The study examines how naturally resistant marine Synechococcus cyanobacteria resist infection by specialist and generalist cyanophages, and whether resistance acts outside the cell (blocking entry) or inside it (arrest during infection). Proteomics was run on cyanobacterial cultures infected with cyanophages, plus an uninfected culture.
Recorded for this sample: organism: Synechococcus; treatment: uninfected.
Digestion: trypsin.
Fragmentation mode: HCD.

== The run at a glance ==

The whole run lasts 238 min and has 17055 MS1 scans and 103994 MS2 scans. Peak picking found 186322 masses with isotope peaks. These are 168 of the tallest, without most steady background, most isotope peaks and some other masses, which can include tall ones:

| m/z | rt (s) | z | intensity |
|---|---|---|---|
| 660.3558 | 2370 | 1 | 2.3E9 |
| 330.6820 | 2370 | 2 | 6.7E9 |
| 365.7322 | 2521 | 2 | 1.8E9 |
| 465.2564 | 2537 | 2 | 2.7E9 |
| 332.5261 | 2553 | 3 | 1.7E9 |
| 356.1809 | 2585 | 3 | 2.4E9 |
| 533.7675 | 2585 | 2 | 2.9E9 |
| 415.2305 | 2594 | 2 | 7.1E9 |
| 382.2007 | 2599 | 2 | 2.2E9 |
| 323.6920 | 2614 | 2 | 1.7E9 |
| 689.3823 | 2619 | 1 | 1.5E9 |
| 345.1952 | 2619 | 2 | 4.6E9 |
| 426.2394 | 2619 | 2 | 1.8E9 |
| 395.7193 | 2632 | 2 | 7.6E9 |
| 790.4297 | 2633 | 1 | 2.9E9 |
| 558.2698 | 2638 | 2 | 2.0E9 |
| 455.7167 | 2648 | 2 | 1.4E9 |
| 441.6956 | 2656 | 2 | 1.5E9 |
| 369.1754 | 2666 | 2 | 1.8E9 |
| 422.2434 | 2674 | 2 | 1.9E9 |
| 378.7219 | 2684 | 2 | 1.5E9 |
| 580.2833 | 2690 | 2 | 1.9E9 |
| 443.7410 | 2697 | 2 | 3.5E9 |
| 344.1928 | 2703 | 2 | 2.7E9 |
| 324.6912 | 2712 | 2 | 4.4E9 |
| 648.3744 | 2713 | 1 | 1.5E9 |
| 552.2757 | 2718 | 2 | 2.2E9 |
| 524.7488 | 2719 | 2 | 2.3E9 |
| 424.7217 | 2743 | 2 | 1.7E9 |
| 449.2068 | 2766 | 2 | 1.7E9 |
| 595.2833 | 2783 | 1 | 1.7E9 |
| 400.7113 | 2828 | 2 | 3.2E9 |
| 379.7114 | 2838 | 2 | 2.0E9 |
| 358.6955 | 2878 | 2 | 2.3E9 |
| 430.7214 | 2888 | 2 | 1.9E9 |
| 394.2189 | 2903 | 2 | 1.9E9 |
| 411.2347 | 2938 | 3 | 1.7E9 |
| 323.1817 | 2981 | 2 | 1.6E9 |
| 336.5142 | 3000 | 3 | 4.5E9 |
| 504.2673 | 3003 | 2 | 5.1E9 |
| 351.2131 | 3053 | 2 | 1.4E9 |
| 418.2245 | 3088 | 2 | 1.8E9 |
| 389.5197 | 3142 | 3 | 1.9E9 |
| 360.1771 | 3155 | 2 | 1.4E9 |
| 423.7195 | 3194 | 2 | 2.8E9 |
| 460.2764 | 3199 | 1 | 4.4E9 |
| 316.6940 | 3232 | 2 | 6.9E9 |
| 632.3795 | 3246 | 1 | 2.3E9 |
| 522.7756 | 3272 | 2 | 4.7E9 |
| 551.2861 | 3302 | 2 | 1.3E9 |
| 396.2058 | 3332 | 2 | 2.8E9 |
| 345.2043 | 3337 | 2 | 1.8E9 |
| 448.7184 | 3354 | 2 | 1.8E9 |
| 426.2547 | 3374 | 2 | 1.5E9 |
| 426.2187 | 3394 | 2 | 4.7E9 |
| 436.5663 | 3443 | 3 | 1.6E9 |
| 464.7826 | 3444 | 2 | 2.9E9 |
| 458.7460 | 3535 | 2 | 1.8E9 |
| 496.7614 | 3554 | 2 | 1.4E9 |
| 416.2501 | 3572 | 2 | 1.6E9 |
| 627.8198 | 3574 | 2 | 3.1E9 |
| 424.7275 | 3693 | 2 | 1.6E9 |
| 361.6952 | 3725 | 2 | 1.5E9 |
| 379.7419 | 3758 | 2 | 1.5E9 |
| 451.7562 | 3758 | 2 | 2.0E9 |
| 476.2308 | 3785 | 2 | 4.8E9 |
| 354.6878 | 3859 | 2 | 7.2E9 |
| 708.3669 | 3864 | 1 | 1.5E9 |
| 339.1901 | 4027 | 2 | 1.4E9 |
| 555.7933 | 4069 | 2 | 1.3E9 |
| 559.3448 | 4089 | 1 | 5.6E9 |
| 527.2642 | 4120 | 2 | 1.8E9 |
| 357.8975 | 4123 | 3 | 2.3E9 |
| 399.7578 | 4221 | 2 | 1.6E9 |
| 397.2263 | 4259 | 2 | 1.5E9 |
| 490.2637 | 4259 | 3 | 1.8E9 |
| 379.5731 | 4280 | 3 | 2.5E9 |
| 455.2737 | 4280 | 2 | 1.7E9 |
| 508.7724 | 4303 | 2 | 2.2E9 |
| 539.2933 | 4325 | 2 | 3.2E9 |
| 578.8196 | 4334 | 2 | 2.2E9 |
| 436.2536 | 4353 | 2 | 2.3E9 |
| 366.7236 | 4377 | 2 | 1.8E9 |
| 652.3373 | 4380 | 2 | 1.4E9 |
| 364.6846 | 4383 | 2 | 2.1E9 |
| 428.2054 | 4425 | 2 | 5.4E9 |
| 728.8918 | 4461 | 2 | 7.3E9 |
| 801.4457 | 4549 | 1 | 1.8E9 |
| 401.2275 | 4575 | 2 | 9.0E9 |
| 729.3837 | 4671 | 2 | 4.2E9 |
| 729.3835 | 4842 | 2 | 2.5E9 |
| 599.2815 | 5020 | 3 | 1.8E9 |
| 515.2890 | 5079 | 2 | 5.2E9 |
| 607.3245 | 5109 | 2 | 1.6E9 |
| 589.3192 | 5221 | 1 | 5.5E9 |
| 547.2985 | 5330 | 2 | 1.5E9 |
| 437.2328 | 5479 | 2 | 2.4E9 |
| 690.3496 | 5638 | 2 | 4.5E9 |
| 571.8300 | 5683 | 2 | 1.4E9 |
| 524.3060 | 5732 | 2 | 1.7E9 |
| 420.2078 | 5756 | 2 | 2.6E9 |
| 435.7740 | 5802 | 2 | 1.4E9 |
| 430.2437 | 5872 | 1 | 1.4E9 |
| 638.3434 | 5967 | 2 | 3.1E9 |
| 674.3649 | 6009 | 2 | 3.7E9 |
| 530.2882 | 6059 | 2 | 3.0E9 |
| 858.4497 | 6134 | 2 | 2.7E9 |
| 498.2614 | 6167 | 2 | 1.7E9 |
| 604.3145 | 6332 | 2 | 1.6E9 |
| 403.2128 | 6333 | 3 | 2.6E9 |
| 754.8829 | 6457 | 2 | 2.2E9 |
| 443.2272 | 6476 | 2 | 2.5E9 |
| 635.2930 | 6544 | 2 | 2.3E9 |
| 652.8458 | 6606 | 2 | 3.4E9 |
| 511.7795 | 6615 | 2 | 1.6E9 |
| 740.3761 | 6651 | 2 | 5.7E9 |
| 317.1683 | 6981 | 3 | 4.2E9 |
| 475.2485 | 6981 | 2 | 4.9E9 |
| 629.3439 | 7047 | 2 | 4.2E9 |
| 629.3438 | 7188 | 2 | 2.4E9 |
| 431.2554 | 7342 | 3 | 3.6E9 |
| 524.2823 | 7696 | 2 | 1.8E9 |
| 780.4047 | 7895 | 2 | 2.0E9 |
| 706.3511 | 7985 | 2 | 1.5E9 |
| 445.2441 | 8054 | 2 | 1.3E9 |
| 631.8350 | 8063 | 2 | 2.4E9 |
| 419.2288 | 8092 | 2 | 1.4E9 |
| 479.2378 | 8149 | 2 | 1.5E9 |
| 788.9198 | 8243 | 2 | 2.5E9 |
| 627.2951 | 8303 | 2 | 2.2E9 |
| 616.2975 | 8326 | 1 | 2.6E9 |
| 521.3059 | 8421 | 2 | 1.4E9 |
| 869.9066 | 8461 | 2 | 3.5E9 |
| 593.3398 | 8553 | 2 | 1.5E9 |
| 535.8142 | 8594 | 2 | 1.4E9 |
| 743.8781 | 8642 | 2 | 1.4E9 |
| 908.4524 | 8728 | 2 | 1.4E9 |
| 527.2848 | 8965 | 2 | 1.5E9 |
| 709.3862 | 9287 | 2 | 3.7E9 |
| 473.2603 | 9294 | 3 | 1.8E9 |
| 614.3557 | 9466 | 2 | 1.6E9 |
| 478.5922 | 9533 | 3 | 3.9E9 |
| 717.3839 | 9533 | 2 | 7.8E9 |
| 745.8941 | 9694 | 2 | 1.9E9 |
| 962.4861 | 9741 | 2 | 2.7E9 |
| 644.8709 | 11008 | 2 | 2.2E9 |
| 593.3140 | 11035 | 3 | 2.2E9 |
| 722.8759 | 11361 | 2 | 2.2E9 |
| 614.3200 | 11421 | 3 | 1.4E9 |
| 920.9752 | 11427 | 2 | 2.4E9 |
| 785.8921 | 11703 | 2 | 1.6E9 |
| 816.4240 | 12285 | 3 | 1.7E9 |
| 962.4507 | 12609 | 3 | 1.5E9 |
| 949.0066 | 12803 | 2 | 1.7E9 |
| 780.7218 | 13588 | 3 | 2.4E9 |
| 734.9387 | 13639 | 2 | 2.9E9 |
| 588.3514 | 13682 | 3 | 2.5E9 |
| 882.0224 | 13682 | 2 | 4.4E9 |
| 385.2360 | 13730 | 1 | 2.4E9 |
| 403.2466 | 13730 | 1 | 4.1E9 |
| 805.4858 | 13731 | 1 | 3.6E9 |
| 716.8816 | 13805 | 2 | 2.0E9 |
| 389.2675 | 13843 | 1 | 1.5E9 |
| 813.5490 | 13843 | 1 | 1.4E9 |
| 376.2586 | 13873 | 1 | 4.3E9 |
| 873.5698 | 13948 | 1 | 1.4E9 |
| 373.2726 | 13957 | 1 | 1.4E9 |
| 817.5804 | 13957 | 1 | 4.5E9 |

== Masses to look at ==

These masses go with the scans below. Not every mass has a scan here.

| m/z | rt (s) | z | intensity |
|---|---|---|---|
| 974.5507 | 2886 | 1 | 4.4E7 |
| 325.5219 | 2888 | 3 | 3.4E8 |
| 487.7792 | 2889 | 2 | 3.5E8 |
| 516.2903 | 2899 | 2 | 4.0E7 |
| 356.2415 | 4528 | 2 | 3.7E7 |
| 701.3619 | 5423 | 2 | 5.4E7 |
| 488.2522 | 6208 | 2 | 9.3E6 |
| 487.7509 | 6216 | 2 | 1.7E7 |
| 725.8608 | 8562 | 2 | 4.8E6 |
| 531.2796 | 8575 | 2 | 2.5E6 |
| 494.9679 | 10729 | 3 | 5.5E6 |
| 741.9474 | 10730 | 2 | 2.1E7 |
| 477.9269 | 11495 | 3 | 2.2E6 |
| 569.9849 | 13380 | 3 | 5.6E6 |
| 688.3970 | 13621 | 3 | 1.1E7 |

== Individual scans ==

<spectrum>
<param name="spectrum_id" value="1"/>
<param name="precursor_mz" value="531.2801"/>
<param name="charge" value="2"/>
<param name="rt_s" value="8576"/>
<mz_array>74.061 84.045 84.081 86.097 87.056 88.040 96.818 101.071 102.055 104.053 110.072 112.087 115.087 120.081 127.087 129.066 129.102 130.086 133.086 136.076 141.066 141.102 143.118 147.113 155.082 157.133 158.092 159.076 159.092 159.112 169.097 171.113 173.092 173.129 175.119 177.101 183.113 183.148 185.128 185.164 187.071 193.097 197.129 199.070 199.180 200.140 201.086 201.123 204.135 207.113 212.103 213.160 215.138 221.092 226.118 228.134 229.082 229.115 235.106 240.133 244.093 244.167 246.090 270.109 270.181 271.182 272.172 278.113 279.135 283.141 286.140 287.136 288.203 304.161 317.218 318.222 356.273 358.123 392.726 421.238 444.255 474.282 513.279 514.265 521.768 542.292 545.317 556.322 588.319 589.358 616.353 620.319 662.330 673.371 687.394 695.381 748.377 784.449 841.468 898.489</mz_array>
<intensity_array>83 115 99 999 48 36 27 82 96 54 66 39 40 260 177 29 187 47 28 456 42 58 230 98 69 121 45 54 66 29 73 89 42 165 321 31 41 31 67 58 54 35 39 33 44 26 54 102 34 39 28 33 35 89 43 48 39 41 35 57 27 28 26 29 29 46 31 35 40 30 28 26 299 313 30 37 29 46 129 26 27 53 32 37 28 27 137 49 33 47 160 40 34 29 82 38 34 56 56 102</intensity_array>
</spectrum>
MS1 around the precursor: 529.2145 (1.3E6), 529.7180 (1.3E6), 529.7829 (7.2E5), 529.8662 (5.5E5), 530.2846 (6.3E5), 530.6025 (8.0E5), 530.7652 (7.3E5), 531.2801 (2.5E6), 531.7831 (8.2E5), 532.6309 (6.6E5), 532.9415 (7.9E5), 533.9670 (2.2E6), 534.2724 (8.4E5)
Top hit: YGGPAAAWLR (confidence 99%)
Marked peaks: imm. L/I 86.097 | imm. R-NH3 112.087 | imm. Y 136.076 | y_1-NH3 158.092 | imm. W 159.092 | y_1 175.119 | a_2 193.097 | internal GGP 212.103 | b_2 221.092 | internal GPA 226.118 | internal PAA 240.133 | b_3 278.113 | internal GGPA 283.141 | y_2 288.203 | y_7²⁺ 392.726 | y_8²⁺ 421.238 | y_3 474.282 | y_4 545.317 | y_5 616.353 | y_6 687.394 | y_7 784.449 | y_8 841.468 | y_9 898.489

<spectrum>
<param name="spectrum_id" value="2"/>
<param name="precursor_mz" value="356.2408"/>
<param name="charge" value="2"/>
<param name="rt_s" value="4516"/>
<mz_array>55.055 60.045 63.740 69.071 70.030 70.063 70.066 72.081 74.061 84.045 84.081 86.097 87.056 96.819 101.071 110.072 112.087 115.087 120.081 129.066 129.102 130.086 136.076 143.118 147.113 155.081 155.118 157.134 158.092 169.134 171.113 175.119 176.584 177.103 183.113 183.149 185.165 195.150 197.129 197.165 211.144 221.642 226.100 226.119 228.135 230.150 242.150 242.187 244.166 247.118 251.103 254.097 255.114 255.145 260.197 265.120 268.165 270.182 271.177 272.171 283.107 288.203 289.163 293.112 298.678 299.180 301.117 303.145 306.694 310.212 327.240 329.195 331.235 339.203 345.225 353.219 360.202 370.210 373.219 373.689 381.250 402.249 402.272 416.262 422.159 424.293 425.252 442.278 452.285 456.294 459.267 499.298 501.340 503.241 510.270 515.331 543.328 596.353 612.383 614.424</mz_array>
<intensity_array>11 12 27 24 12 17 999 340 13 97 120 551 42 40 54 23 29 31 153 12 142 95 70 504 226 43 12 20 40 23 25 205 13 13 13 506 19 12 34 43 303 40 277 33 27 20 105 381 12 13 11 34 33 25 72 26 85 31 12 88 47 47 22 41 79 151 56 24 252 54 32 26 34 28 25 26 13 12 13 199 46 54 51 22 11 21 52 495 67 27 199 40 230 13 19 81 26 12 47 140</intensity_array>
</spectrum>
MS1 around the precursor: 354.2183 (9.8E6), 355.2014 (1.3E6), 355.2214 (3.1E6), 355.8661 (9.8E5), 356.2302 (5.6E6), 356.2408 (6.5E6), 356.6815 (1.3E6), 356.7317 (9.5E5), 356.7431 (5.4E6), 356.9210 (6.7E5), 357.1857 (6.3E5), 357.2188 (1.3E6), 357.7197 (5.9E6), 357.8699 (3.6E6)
Top hit: PLVAAIK (confidence 99%)
Marked peaks: imm. P 70.066 | imm. V 72.081 | imm. K-NH3 84.081 | imm. L/I 86.097 | y_1-H2O 129.102 | y_1-NH3 130.086 | internal VA-CO 143.118 | y_1 147.113 | internal VA 171.113 | a_2 183.149 | b_2 211.144 | internal VAA 242.150 | y_2-H2O 242.187 | y_2 260.197 | b_3 310.212 | y_3 331.235 | b_4 381.250 | y_4 402.272 | a_5 424.293 | b_5 452.285 | y_5 501.340 | y_6 614.424

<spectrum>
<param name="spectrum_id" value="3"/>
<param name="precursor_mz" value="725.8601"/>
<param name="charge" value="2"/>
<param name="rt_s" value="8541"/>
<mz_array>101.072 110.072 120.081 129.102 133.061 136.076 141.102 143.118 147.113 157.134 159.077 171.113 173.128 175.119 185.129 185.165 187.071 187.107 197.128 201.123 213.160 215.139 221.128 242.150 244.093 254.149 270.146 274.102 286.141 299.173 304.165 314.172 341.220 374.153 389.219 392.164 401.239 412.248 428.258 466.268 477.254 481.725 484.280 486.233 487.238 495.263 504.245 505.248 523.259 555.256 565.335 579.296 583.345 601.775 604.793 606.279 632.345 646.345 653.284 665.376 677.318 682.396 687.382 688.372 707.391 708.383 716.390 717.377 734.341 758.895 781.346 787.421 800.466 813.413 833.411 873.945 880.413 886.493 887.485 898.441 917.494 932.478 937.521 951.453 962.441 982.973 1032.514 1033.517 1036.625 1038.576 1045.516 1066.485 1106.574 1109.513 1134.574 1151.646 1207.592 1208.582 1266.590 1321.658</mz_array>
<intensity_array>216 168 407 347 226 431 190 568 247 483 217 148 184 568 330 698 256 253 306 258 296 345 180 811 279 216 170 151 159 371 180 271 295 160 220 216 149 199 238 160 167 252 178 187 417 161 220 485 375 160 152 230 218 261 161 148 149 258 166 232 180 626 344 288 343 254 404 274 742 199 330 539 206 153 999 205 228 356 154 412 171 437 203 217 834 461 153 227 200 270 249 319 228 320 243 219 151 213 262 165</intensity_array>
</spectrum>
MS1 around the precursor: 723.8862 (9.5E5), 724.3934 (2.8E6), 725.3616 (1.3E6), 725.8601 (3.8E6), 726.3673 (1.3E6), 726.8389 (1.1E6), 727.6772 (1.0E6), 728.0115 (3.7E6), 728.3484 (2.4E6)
Top hit: AISLDAVQAYDER (confidence 90%)
Marked peaks: imm. Q 101.072 | imm. Y 136.076 | a_2 157.134 | y_1 175.119 | b_2 185.129 | b_3-H2O 254.149 | y_2 304.165 | y_5 653.284 | y_6 781.346 | y_7 880.413 | y_8 951.453 | y_9 1066.485 | y_11 1266.590

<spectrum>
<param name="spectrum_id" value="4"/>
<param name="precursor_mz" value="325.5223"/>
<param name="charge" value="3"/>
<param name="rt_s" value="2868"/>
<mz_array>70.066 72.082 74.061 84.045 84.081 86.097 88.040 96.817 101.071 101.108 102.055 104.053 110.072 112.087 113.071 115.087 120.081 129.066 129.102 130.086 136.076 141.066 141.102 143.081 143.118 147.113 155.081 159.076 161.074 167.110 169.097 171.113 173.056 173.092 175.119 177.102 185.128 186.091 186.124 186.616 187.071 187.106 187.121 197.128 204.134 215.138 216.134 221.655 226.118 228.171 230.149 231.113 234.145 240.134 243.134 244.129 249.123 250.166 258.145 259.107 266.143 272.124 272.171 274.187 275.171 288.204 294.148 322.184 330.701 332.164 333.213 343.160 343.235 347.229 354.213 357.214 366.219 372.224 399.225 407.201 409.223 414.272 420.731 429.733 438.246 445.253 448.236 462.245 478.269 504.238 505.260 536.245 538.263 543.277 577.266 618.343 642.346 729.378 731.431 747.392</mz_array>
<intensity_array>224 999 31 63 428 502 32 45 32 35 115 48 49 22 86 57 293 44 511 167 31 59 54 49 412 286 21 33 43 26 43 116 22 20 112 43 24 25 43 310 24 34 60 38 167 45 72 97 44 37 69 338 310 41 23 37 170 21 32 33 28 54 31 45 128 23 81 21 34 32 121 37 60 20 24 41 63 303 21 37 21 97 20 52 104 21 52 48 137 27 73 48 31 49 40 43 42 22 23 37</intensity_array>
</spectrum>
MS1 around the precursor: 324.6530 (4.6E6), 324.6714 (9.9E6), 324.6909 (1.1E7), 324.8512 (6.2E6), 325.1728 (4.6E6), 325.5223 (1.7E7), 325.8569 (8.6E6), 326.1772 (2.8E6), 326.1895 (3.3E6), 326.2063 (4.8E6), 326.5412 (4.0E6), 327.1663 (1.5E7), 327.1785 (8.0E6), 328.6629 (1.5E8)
Top hit: VKELGDVSK (confidence 99%)
Marked peaks: imm. V 72.082 | y_1²⁺ 74.061 | imm. E-H2O 84.045 | imm. K-NH3 84.081 | imm. L/I 86.097 | imm. D 88.040 | imm. K 101.108 | imm. E 102.055 | y_1-H2O 129.102 | y_1-NH3 130.086 | y_1 147.113 | y_3²⁺ 167.110 | y_2-H2O 216.134 | b_2 228.171 | y_2 234.145 | y_5-H2O²⁺ 244.129 | internal GDV 272.124 | y_3 333.213 | b_3 357.214 | y_8-NH3²⁺ 429.733 | y_8²⁺ 438.246 | y_4 448.236 | y_5 505.260 | y_6 618.343 | b_6 642.346 | y_7-H2O 729.378 | y_7 747.392

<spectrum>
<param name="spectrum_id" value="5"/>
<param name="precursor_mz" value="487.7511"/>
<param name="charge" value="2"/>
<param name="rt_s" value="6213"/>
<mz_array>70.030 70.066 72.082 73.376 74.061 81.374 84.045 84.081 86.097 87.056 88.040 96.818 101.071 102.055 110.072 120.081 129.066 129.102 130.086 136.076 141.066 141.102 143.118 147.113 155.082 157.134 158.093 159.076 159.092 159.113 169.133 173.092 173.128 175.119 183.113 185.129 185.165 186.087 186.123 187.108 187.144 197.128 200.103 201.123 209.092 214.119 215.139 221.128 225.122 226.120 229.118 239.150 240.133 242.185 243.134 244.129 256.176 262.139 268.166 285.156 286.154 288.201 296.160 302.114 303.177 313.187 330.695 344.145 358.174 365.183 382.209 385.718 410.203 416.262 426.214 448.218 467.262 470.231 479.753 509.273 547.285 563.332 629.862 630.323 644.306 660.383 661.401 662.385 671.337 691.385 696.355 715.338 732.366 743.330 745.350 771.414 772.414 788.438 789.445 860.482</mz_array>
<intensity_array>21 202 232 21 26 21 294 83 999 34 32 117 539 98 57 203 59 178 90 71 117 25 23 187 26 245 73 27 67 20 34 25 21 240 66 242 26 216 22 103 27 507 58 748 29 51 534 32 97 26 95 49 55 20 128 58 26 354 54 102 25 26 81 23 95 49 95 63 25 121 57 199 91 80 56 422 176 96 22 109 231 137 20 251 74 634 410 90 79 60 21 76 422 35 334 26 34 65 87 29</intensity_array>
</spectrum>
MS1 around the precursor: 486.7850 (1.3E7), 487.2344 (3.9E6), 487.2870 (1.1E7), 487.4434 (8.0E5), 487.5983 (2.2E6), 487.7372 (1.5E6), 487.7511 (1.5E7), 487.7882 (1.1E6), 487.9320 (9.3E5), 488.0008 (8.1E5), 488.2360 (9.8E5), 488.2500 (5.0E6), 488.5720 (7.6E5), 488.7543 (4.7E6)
Top hit: ELANVWDK (confidence 90%)
Marked peaks: imm. V 72.082 | imm. E-H2O 84.045 | imm. K-NH3 84.081 | imm. L/I 86.097 | imm. N 87.056 | imm. D 88.040 | a_1 102.055 | y_1-H2O 129.102 | y_1-NH3 130.086 | y_1 147.113 | imm. W 159.092 | a_2 215.139 | b_2-H2O 225.122 | b_2 243.134 | y_2-H2O 244.129 | y_2 262.139 | internal ANV 285.156 | b_3-H2O 296.160 | y_6-NH3²⁺ 358.174 | b_4-H2O 410.203 | y_3 448.218 | b_5-H2O 509.273 | y_4 547.285 | y_5-NH3 644.306 | y_6-NH3 715.338 | y_6 732.366
Probable co-eluting peptide: LAQPFLQR, 2+, precursor 486.78. Ions: y_1 175.119 | b_2 185.129 | y_2 303.177 | b_3 313.187 | y_3 416.262 | y_4 563.332 | y_5 660.383 | y_6 788.438

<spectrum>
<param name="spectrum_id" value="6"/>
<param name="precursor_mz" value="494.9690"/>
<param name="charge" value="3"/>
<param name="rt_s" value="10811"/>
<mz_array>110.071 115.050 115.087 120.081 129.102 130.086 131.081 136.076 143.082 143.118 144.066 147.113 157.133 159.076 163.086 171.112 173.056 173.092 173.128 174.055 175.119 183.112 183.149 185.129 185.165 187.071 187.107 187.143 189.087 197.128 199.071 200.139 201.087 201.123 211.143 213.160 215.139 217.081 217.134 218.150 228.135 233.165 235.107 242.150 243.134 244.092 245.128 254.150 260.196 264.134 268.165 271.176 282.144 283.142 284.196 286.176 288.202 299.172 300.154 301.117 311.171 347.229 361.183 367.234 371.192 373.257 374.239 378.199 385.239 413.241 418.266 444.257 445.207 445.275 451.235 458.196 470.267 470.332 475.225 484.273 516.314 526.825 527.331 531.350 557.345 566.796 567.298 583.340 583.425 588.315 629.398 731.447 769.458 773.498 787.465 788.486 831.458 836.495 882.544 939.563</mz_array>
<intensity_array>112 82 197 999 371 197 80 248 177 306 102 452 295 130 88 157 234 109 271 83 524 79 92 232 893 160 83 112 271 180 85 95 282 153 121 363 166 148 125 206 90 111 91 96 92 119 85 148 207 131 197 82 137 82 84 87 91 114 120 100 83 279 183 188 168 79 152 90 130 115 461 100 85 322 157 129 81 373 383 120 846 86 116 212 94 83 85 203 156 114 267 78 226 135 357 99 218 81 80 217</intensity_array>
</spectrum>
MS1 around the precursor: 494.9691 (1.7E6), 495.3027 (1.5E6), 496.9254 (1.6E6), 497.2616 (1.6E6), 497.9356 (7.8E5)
Top hit: LVAEIGIGTIAAGVAK (confidence 99%)
Marked peaks: y_1-H2O 129.102 | y_1-NH3 130.086 | y_1 147.113 | a_2 185.165 | y_2-H2O 200.139 | y_2-NH3 201.123 | b_2 213.160 | y_2 218.150 | internal GIG 228.135 | internal TIA-H2O 268.165 | internal VAE-H2O 282.144 | b_3 284.196 | internal TIA 286.176 | internal AAGV 299.172 | internal VAE 300.154 | internal AEIG 371.192 | y_4 374.239 | b_4 413.241 | y_5 445.275 | y_6 516.314 | y_12-H2O²⁺ 526.825 | b_6 583.340 | y_7 629.398 | y_9-H2O 769.458 | y_9 787.465 | b_9-H2O 836.495 | y_10-H2O 882.544 | y_11-H2O 939.563

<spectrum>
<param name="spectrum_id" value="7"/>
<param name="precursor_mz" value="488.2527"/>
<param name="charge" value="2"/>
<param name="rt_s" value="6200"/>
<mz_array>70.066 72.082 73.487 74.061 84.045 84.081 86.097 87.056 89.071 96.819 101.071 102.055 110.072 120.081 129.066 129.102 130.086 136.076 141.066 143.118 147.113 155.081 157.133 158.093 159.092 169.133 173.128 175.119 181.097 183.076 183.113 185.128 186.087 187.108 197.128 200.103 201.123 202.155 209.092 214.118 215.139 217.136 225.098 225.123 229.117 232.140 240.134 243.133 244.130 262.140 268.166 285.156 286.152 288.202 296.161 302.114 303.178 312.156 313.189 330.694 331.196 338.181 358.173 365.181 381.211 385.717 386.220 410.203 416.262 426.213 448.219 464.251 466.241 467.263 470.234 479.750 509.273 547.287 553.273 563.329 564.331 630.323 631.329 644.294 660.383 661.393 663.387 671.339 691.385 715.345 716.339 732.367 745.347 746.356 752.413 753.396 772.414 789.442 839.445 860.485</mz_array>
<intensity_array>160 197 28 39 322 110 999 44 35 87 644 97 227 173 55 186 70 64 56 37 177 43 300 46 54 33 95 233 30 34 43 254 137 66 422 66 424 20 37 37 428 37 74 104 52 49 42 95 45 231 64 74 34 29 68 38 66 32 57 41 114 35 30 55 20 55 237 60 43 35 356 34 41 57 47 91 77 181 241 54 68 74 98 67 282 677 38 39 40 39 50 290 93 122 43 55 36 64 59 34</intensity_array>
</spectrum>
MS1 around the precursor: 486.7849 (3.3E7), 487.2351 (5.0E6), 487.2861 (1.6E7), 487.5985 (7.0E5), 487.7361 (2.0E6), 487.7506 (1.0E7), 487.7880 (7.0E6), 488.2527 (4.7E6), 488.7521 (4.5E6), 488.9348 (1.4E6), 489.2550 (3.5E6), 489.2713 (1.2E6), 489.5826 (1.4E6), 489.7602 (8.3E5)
Top hit: ELANVWDK with an M+1 precursor (confidence 99%)
Marked peaks: imm. V 72.082 | imm. E-H2O 84.045 | imm. K-NH3 84.081 | imm. L/I 86.097 | imm. N 87.056 | a_1 102.055 | y_1-H2O 129.102 | y_1-NH3 130.086 | y_1 147.113 | imm. W 159.092 | a_2 215.139 | b_2-H2O 225.123 | b_2 243.133 | y_2-H2O 244.130 | y_2 262.140 | internal ANV 285.156 | b_3-H2O 296.161 | y_6-NH3²⁺ 358.173 | b_4-H2O 410.203 | y_3 448.219 | b_5-H2O 509.273 | y_4 547.287 | y_6-NH3 715.345 | y_6 732.367

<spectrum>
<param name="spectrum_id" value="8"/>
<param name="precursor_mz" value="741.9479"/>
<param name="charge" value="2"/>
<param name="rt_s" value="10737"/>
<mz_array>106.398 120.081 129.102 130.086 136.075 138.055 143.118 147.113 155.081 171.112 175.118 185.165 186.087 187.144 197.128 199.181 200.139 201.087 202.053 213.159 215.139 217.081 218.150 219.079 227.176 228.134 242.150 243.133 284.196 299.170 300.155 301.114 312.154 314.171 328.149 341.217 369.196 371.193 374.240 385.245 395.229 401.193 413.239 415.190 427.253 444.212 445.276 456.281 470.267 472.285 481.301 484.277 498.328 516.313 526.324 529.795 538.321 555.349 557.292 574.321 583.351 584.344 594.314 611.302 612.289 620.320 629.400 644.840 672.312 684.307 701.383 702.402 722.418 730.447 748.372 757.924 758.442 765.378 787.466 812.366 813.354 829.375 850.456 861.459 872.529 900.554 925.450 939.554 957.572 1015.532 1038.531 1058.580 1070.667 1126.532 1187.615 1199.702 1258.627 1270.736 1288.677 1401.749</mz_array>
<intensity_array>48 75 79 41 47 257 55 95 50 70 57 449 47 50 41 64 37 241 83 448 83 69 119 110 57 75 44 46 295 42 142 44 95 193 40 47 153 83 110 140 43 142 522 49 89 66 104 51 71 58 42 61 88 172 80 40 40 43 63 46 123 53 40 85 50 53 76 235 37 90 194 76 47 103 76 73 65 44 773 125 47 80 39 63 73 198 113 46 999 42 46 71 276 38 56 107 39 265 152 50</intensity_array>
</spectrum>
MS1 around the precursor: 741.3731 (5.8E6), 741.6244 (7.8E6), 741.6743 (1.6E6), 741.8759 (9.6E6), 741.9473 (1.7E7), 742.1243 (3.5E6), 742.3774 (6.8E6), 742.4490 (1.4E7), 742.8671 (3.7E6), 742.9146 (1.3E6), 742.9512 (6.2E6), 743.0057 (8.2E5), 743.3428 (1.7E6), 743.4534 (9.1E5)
The same neutral mass as scan 6, at another charge. Recurring here: scan 6's b_4, y_1, y_2, y_4, y_5, y_6, y_7 and y_9.
Top hit: LVAEIGIGTIAAGVAK (confidence 99%)
Marked peaks: y_1-H2O 129.102 | y_1-NH3 130.086 | internal VA-CO 143.118 | y_1 147.113 | internal VA 171.112 | a_2 185.165 | internal TI-CO 187.144 | internal TI-H2O 197.128 | y_2-H2O 200.139 | internal AE 201.087 | b_2 213.159 | internal TI 215.139 | y_2 218.150 | internal GIG 228.134 | internal EI 243.133 | b_3 284.196 | internal AAGV 299.170 | internal VAE 300.155 | internal AEI 314.171 | internal IGIG 341.217 | internal AEIG 371.193 | y_4 374.240 | a_4 385.245 | b_4-H2O 395.229 | b_4 413.239 | y_5 445.276 | a_5 498.328 | y_6 516.313 | b_5 526.324 | y_7 629.400 | y_8 730.447 | y_9 787.466 | y_10 900.554 | y_11-H2O 939.554 | y_11 957.572 | y_13 1199.702 | y_14 1270.736

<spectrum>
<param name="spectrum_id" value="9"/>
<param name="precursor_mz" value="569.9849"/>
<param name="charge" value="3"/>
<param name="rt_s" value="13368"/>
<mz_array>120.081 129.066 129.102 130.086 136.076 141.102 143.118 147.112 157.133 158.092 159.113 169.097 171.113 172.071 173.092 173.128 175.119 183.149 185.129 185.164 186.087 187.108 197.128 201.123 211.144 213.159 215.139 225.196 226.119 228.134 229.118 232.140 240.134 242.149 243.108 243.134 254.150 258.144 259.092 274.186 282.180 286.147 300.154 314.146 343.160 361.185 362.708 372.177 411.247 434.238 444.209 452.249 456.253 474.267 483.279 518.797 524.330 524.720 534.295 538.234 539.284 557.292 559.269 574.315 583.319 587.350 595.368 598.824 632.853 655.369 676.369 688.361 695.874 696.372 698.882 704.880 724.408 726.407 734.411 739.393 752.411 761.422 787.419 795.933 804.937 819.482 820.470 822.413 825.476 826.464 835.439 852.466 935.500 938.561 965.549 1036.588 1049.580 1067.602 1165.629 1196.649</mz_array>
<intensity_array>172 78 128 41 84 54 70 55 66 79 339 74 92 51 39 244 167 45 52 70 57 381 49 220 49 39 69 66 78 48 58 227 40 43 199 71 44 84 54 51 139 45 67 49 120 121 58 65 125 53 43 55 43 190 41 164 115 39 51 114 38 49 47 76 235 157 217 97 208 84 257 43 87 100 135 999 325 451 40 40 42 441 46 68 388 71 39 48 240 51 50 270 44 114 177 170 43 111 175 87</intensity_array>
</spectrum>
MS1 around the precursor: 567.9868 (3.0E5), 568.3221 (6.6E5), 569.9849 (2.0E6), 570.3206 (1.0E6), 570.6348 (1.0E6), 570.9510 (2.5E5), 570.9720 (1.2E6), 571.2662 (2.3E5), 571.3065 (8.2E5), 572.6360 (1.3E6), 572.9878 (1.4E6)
Top hit: VSLGSVEALQHLLEGR (confidence 99%)
Marked peaks: internal LG-CO 143.118 | internal AL-CO 157.133 | y_1-NH3 158.092 | a_2 159.113 | b_2-H2O 169.097 | internal LG 171.113 | internal SL-CO 173.128 | y_1 175.119 | internal AL 185.129 | b_2 187.108 | internal SL 201.123 | internal LE-CO 215.139 | internal VE 229.118 | y_2 232.140 | internal SLG-H2O 240.134 | internal LQ 242.149 | internal LE 243.134 | internal SLG 258.144 | b_3-H2O 282.180 | internal VEA 300.154 | y_3 361.185 | y_6²⁺ 362.708 | y_4-H2O 456.253 | y_4 474.267 | y_8²⁺ 483.279 | y_9²⁺ 518.797 | y_10-H2O²⁺ 574.315 | y_10²⁺ 583.319 | y_5 587.350 | y_11²⁺ 632.853 | y_12²⁺ 676.369 | y_13-H2O²⁺ 695.874 | y_13-NH3²⁺ 696.372 | y_13²⁺ 704.880 | y_6 724.408 | y_14-H2O²⁺ 752.411 | y_14²⁺ 761.422 | y_15-H2O²⁺ 795.933 | y_15²⁺ 804.937 | y_7-NH3 835.439 | y_7 852.466 | y_8 965.549 | y_9 1036.588 | y_10 1165.629
Probable co-eluting peptide: AGNASLEELVMALHVR, 3+, precursor 570.64. Ions: b_2 129.066 | b_3 243.108 | y_2 274.186 | b_4 314.146 | y_3 411.247 | y_4 524.330 | y_5 595.368 | y_6 726.407 | y_7 825.476 | y_8 938.561 | y_9 1067.602 | y_10 1196.649

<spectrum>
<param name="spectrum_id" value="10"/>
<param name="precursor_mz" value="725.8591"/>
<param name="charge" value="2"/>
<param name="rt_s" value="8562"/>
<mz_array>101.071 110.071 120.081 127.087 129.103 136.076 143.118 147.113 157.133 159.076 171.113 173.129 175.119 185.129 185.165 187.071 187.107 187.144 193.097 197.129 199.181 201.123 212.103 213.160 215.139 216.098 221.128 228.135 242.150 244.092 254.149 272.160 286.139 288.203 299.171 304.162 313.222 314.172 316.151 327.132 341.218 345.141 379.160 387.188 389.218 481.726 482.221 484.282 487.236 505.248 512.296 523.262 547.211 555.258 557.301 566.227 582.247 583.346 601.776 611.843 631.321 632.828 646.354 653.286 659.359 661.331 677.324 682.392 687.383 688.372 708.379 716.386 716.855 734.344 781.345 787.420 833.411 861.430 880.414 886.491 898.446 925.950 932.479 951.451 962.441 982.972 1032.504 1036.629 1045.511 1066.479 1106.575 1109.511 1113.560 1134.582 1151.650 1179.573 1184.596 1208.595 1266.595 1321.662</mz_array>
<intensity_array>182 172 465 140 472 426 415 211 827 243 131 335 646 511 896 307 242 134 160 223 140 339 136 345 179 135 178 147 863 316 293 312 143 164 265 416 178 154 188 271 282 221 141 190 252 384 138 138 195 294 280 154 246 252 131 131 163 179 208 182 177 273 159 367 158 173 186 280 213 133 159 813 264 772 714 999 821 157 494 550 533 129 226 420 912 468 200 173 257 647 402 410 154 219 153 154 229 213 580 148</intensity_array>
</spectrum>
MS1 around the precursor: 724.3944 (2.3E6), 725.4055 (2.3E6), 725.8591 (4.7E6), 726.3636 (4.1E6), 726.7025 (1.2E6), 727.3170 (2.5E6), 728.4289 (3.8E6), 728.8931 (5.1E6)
The same precursor as scan 3 and at about the same time. Recurring here: scan 3's y_1, y_2, y_5, y_6, y_7, y_8, y_9 and y_11.
Top hit: AISLDAVQAYDER (confidence 99%)
Marked peaks: imm. Q 101.071 | imm. Y 136.076 | a_2 157.133 | y_1 175.119 | b_2 185.129 | b_3-H2O 254.149 | b_3 272.160 | internal DAV 286.139 | internal AVQ 299.171 | y_2 304.162 | internal SLD 316.151 | internal SLDA 387.188 | y_4 582.247 | y_5 653.286 | parent-H2O²⁺ 716.855 | y_6 781.345 | y_7 880.414 | y_8 951.451 | y_9 1066.479 | y_10 1179.573 | y_11 1266.595

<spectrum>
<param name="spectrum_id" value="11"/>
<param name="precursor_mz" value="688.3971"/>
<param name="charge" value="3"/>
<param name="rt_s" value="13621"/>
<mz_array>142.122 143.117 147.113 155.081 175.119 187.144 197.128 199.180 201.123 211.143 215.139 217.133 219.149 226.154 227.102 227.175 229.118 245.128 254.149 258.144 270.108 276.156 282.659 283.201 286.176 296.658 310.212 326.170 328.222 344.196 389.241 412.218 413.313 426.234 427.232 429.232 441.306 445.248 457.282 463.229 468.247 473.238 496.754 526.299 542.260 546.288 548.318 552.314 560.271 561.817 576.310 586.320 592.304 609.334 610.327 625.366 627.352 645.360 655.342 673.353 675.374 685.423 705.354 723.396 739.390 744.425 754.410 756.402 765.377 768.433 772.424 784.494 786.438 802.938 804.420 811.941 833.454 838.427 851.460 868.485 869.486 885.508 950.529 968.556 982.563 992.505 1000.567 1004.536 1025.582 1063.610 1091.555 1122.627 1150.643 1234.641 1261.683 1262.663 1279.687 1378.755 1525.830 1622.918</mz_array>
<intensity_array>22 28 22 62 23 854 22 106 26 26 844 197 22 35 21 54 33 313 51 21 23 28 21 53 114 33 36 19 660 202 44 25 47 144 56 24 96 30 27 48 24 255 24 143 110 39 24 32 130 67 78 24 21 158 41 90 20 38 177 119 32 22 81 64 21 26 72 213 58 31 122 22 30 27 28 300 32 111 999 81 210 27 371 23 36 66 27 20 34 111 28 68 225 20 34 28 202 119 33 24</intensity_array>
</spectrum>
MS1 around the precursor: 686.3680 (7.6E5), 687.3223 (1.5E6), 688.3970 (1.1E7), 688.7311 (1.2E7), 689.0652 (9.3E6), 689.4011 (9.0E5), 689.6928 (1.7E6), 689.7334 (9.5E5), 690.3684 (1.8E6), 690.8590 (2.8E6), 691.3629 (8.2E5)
Top hit: TLLIPFVESIVPEVHLEK (confidence 99%)
Marked peaks: y_1 147.113 | a_2 187.144 | b_2-H2O 197.128 | internal LL-CO 199.180 | internal SI 201.123 | internal IP 211.143 | b_2 215.139 | internal PF-CO 217.133 | internal PE 227.102 | internal LL 227.175 | internal VE 229.118 | internal PF 245.128 | y_2-H2O 258.144 | y_2 276.156 | b_3-H2O 310.212 | internal VPE 326.170 | b_3 328.222 | internal PFV 344.196 | y_3 389.241 | a_4 413.313 | y_7²⁺ 426.234 | internal VESI 429.232 | b_4 441.306 | internal IPFV 457.282 | internal PEVH 463.229 | internal PFVE 473.238 | y_4 526.299 | internal PFVES 560.271 | internal PEVHL 576.310 | y_5 625.366 | internal PFVESI 673.353 | b_6 685.423 | internal PEVHLE 705.354 | y_6 754.410 | b_7 784.494 | y_14-H2O²⁺ 802.938 | y_14²⁺ 811.941 | y_7-H2O 833.454 | y_7 851.460 | y_15²⁺ 868.485 | b_16-H2O²⁺ 885.508 | y_8 950.529 | b_9-H2O 982.563 | b_9 1000.567 | y_9 1063.610 | y_10 1150.643 | y_11-H2O 1261.683 | y_11-NH3 1262.663 | y_11 1279.687 | y_12 1378.755 | y_13 1525.830

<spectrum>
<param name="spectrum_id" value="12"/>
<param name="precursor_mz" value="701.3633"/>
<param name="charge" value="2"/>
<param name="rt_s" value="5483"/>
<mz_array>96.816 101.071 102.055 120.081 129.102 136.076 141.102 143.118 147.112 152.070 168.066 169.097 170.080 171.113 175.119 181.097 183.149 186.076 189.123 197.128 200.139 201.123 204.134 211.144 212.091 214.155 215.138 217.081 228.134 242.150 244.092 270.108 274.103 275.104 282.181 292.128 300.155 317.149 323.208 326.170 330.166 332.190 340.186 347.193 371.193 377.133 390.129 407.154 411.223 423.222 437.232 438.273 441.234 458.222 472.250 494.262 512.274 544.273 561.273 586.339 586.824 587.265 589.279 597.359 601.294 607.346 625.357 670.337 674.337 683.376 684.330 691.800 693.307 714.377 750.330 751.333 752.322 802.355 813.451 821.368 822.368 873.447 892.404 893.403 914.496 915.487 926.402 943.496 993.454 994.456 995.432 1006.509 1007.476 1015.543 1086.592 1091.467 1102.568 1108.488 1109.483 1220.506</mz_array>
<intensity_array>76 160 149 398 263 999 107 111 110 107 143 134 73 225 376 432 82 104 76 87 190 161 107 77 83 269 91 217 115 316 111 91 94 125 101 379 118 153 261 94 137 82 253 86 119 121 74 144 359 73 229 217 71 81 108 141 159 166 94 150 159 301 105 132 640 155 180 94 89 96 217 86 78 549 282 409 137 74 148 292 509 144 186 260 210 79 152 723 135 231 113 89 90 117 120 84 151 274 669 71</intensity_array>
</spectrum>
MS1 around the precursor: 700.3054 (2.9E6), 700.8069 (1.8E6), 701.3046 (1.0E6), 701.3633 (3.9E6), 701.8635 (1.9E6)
Top hit: LGESTTVLGPN(deam)GAGK (confidence 95%)
Marked peaks: imm. E 102.055 | y_1-H2O 129.102 | a_2 143.118 | y_1 147.112 | b_2 171.113 | y_2 204.134 | b_3 300.155 | y_4 332.190 | y_6 544.273 | b_6 589.279 | y_7 601.294 | b_7-H2O 670.337 | y_8 714.377 | y_9 813.451 | y_10 914.496 | y_11 1015.543 | y_12 1102.568

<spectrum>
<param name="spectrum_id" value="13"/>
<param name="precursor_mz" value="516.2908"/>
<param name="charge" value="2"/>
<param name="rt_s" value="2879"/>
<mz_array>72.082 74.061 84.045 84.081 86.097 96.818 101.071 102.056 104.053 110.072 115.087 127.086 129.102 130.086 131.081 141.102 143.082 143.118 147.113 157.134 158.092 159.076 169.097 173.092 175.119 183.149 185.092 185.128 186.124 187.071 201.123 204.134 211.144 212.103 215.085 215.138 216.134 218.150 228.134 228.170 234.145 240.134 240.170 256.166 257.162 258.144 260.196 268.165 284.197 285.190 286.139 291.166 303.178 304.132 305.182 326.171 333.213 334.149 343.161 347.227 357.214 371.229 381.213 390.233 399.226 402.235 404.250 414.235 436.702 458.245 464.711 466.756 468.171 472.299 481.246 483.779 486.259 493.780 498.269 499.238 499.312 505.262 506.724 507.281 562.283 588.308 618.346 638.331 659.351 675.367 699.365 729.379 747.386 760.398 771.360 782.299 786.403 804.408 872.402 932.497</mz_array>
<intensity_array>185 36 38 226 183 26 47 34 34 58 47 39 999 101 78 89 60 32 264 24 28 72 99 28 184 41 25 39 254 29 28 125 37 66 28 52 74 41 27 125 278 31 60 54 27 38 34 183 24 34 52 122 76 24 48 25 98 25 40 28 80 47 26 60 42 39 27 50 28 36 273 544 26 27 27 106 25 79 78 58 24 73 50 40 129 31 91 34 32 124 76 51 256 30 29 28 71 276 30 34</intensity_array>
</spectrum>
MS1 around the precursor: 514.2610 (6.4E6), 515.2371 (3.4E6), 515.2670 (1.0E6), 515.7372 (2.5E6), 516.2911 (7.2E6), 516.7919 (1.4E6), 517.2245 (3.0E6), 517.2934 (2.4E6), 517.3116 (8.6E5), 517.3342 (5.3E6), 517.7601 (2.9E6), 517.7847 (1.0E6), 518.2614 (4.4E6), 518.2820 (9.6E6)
Against scan 4, the neutral mass is about 57.02 Da heavier. The peaks in common include that scan's b_2, b_3, y_1, y_2 and y_3. Shifted by that mass: that scan's b_6 to 699.365, y_4 to 505.262, y_5 to 562.283, y_6 to 675.367, y_7 to 804.408.
Top hit: VKELGD(cam)VSK (confidence 70%)
Marked peaks: imm. V 72.082 | imm. E-H2O 84.045 | imm. K-NH3 84.081 | imm. L/I 86.097 | imm. E 102.056 | y_1-H2O 129.102 | y_1-NH3 130.086 | y_1 147.113 | b_2-NH3 211.144 | y_2-H2O 216.134 | b_2 228.170 | y_2 234.145 | y_3 333.213 | internal LGD(cam) 343.161 | b_3 357.214 | internal KEL 371.229 | y_8-NH3²⁺ 458.245 | y_8²⁺ 466.756 | y_4 505.262 | parent-H2O²⁺ 507.281 | y_5 562.283 | y_6 675.367 | b_6 699.365 | y_7-H2O 786.403 | y_7 804.408 | y_8 932.497

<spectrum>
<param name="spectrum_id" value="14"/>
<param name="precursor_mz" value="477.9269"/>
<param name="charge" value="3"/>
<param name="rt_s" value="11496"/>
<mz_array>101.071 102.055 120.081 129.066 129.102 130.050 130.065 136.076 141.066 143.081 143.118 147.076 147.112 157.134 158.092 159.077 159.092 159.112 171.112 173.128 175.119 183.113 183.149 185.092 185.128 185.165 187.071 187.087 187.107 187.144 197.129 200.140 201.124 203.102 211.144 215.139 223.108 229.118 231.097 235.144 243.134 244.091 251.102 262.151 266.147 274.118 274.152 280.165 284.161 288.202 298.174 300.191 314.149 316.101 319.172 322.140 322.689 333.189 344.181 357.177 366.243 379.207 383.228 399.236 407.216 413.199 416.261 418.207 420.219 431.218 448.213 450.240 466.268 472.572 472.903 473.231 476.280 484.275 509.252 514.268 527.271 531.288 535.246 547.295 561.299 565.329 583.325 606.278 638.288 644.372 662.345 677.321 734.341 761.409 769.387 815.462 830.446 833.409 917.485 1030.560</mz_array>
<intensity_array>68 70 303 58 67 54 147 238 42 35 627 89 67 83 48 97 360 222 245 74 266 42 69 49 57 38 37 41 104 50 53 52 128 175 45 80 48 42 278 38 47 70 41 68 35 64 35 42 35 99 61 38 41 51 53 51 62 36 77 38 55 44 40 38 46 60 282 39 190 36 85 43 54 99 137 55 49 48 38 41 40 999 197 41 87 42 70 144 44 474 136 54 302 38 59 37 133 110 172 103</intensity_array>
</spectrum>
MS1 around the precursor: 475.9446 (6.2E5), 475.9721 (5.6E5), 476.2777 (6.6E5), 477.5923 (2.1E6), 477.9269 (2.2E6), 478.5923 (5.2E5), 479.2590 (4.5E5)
Top hit: AVTELSWIDQIR with an M+1 precursor (confidence 99%)
Marked peaks: imm. Q 101.071 | imm. E 102.055 | a_2 143.118 | y_1-NH3 158.092 | imm. W 159.092 | b_2 171.112 | y_1 175.119 | y_4²⁺ 266.147 | y_2 288.202 | y_5²⁺ 322.689 | internal TEL 344.181 | internal IDQ 357.177 | y_3-NH3 399.236 | y_6-NH3²⁺ 407.216 | y_3 416.261 | y_7-H2O²⁺ 450.240 | y_4 531.288 | y_5 644.372 | b_7-H2O 769.387 | y_6 830.446 | y_7 917.485 | y_8 1030.560

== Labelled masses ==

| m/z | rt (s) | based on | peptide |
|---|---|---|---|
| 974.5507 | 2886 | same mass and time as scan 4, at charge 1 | VKELGDVSK |
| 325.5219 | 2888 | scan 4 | VKELGDVSK |
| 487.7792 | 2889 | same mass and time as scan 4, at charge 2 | VKELGDVSK |
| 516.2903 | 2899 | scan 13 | VKELGD(cam)VSK (uncertain) |
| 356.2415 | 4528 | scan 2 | PLVAAIK |
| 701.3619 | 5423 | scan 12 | LGESTTVLGPN(deam)GAGK |
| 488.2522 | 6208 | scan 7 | ELANVWDK with an M+1 precursor |
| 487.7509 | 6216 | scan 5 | ELANVWDK |
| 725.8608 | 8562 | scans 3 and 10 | AISLDAVQAYDER |
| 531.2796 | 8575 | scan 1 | YGGPAAAWLR |
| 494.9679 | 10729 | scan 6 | LVAEIGIGTIAAGVAK |
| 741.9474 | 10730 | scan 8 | LVAEIGIGTIAAGVAK |
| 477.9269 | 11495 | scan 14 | AVTELSWIDQIR with an M+1 precursor |
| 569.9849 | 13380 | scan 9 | VSLGSVEALQHLLEGR |
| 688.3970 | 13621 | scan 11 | TLLIPFVESIVPEVHLEK |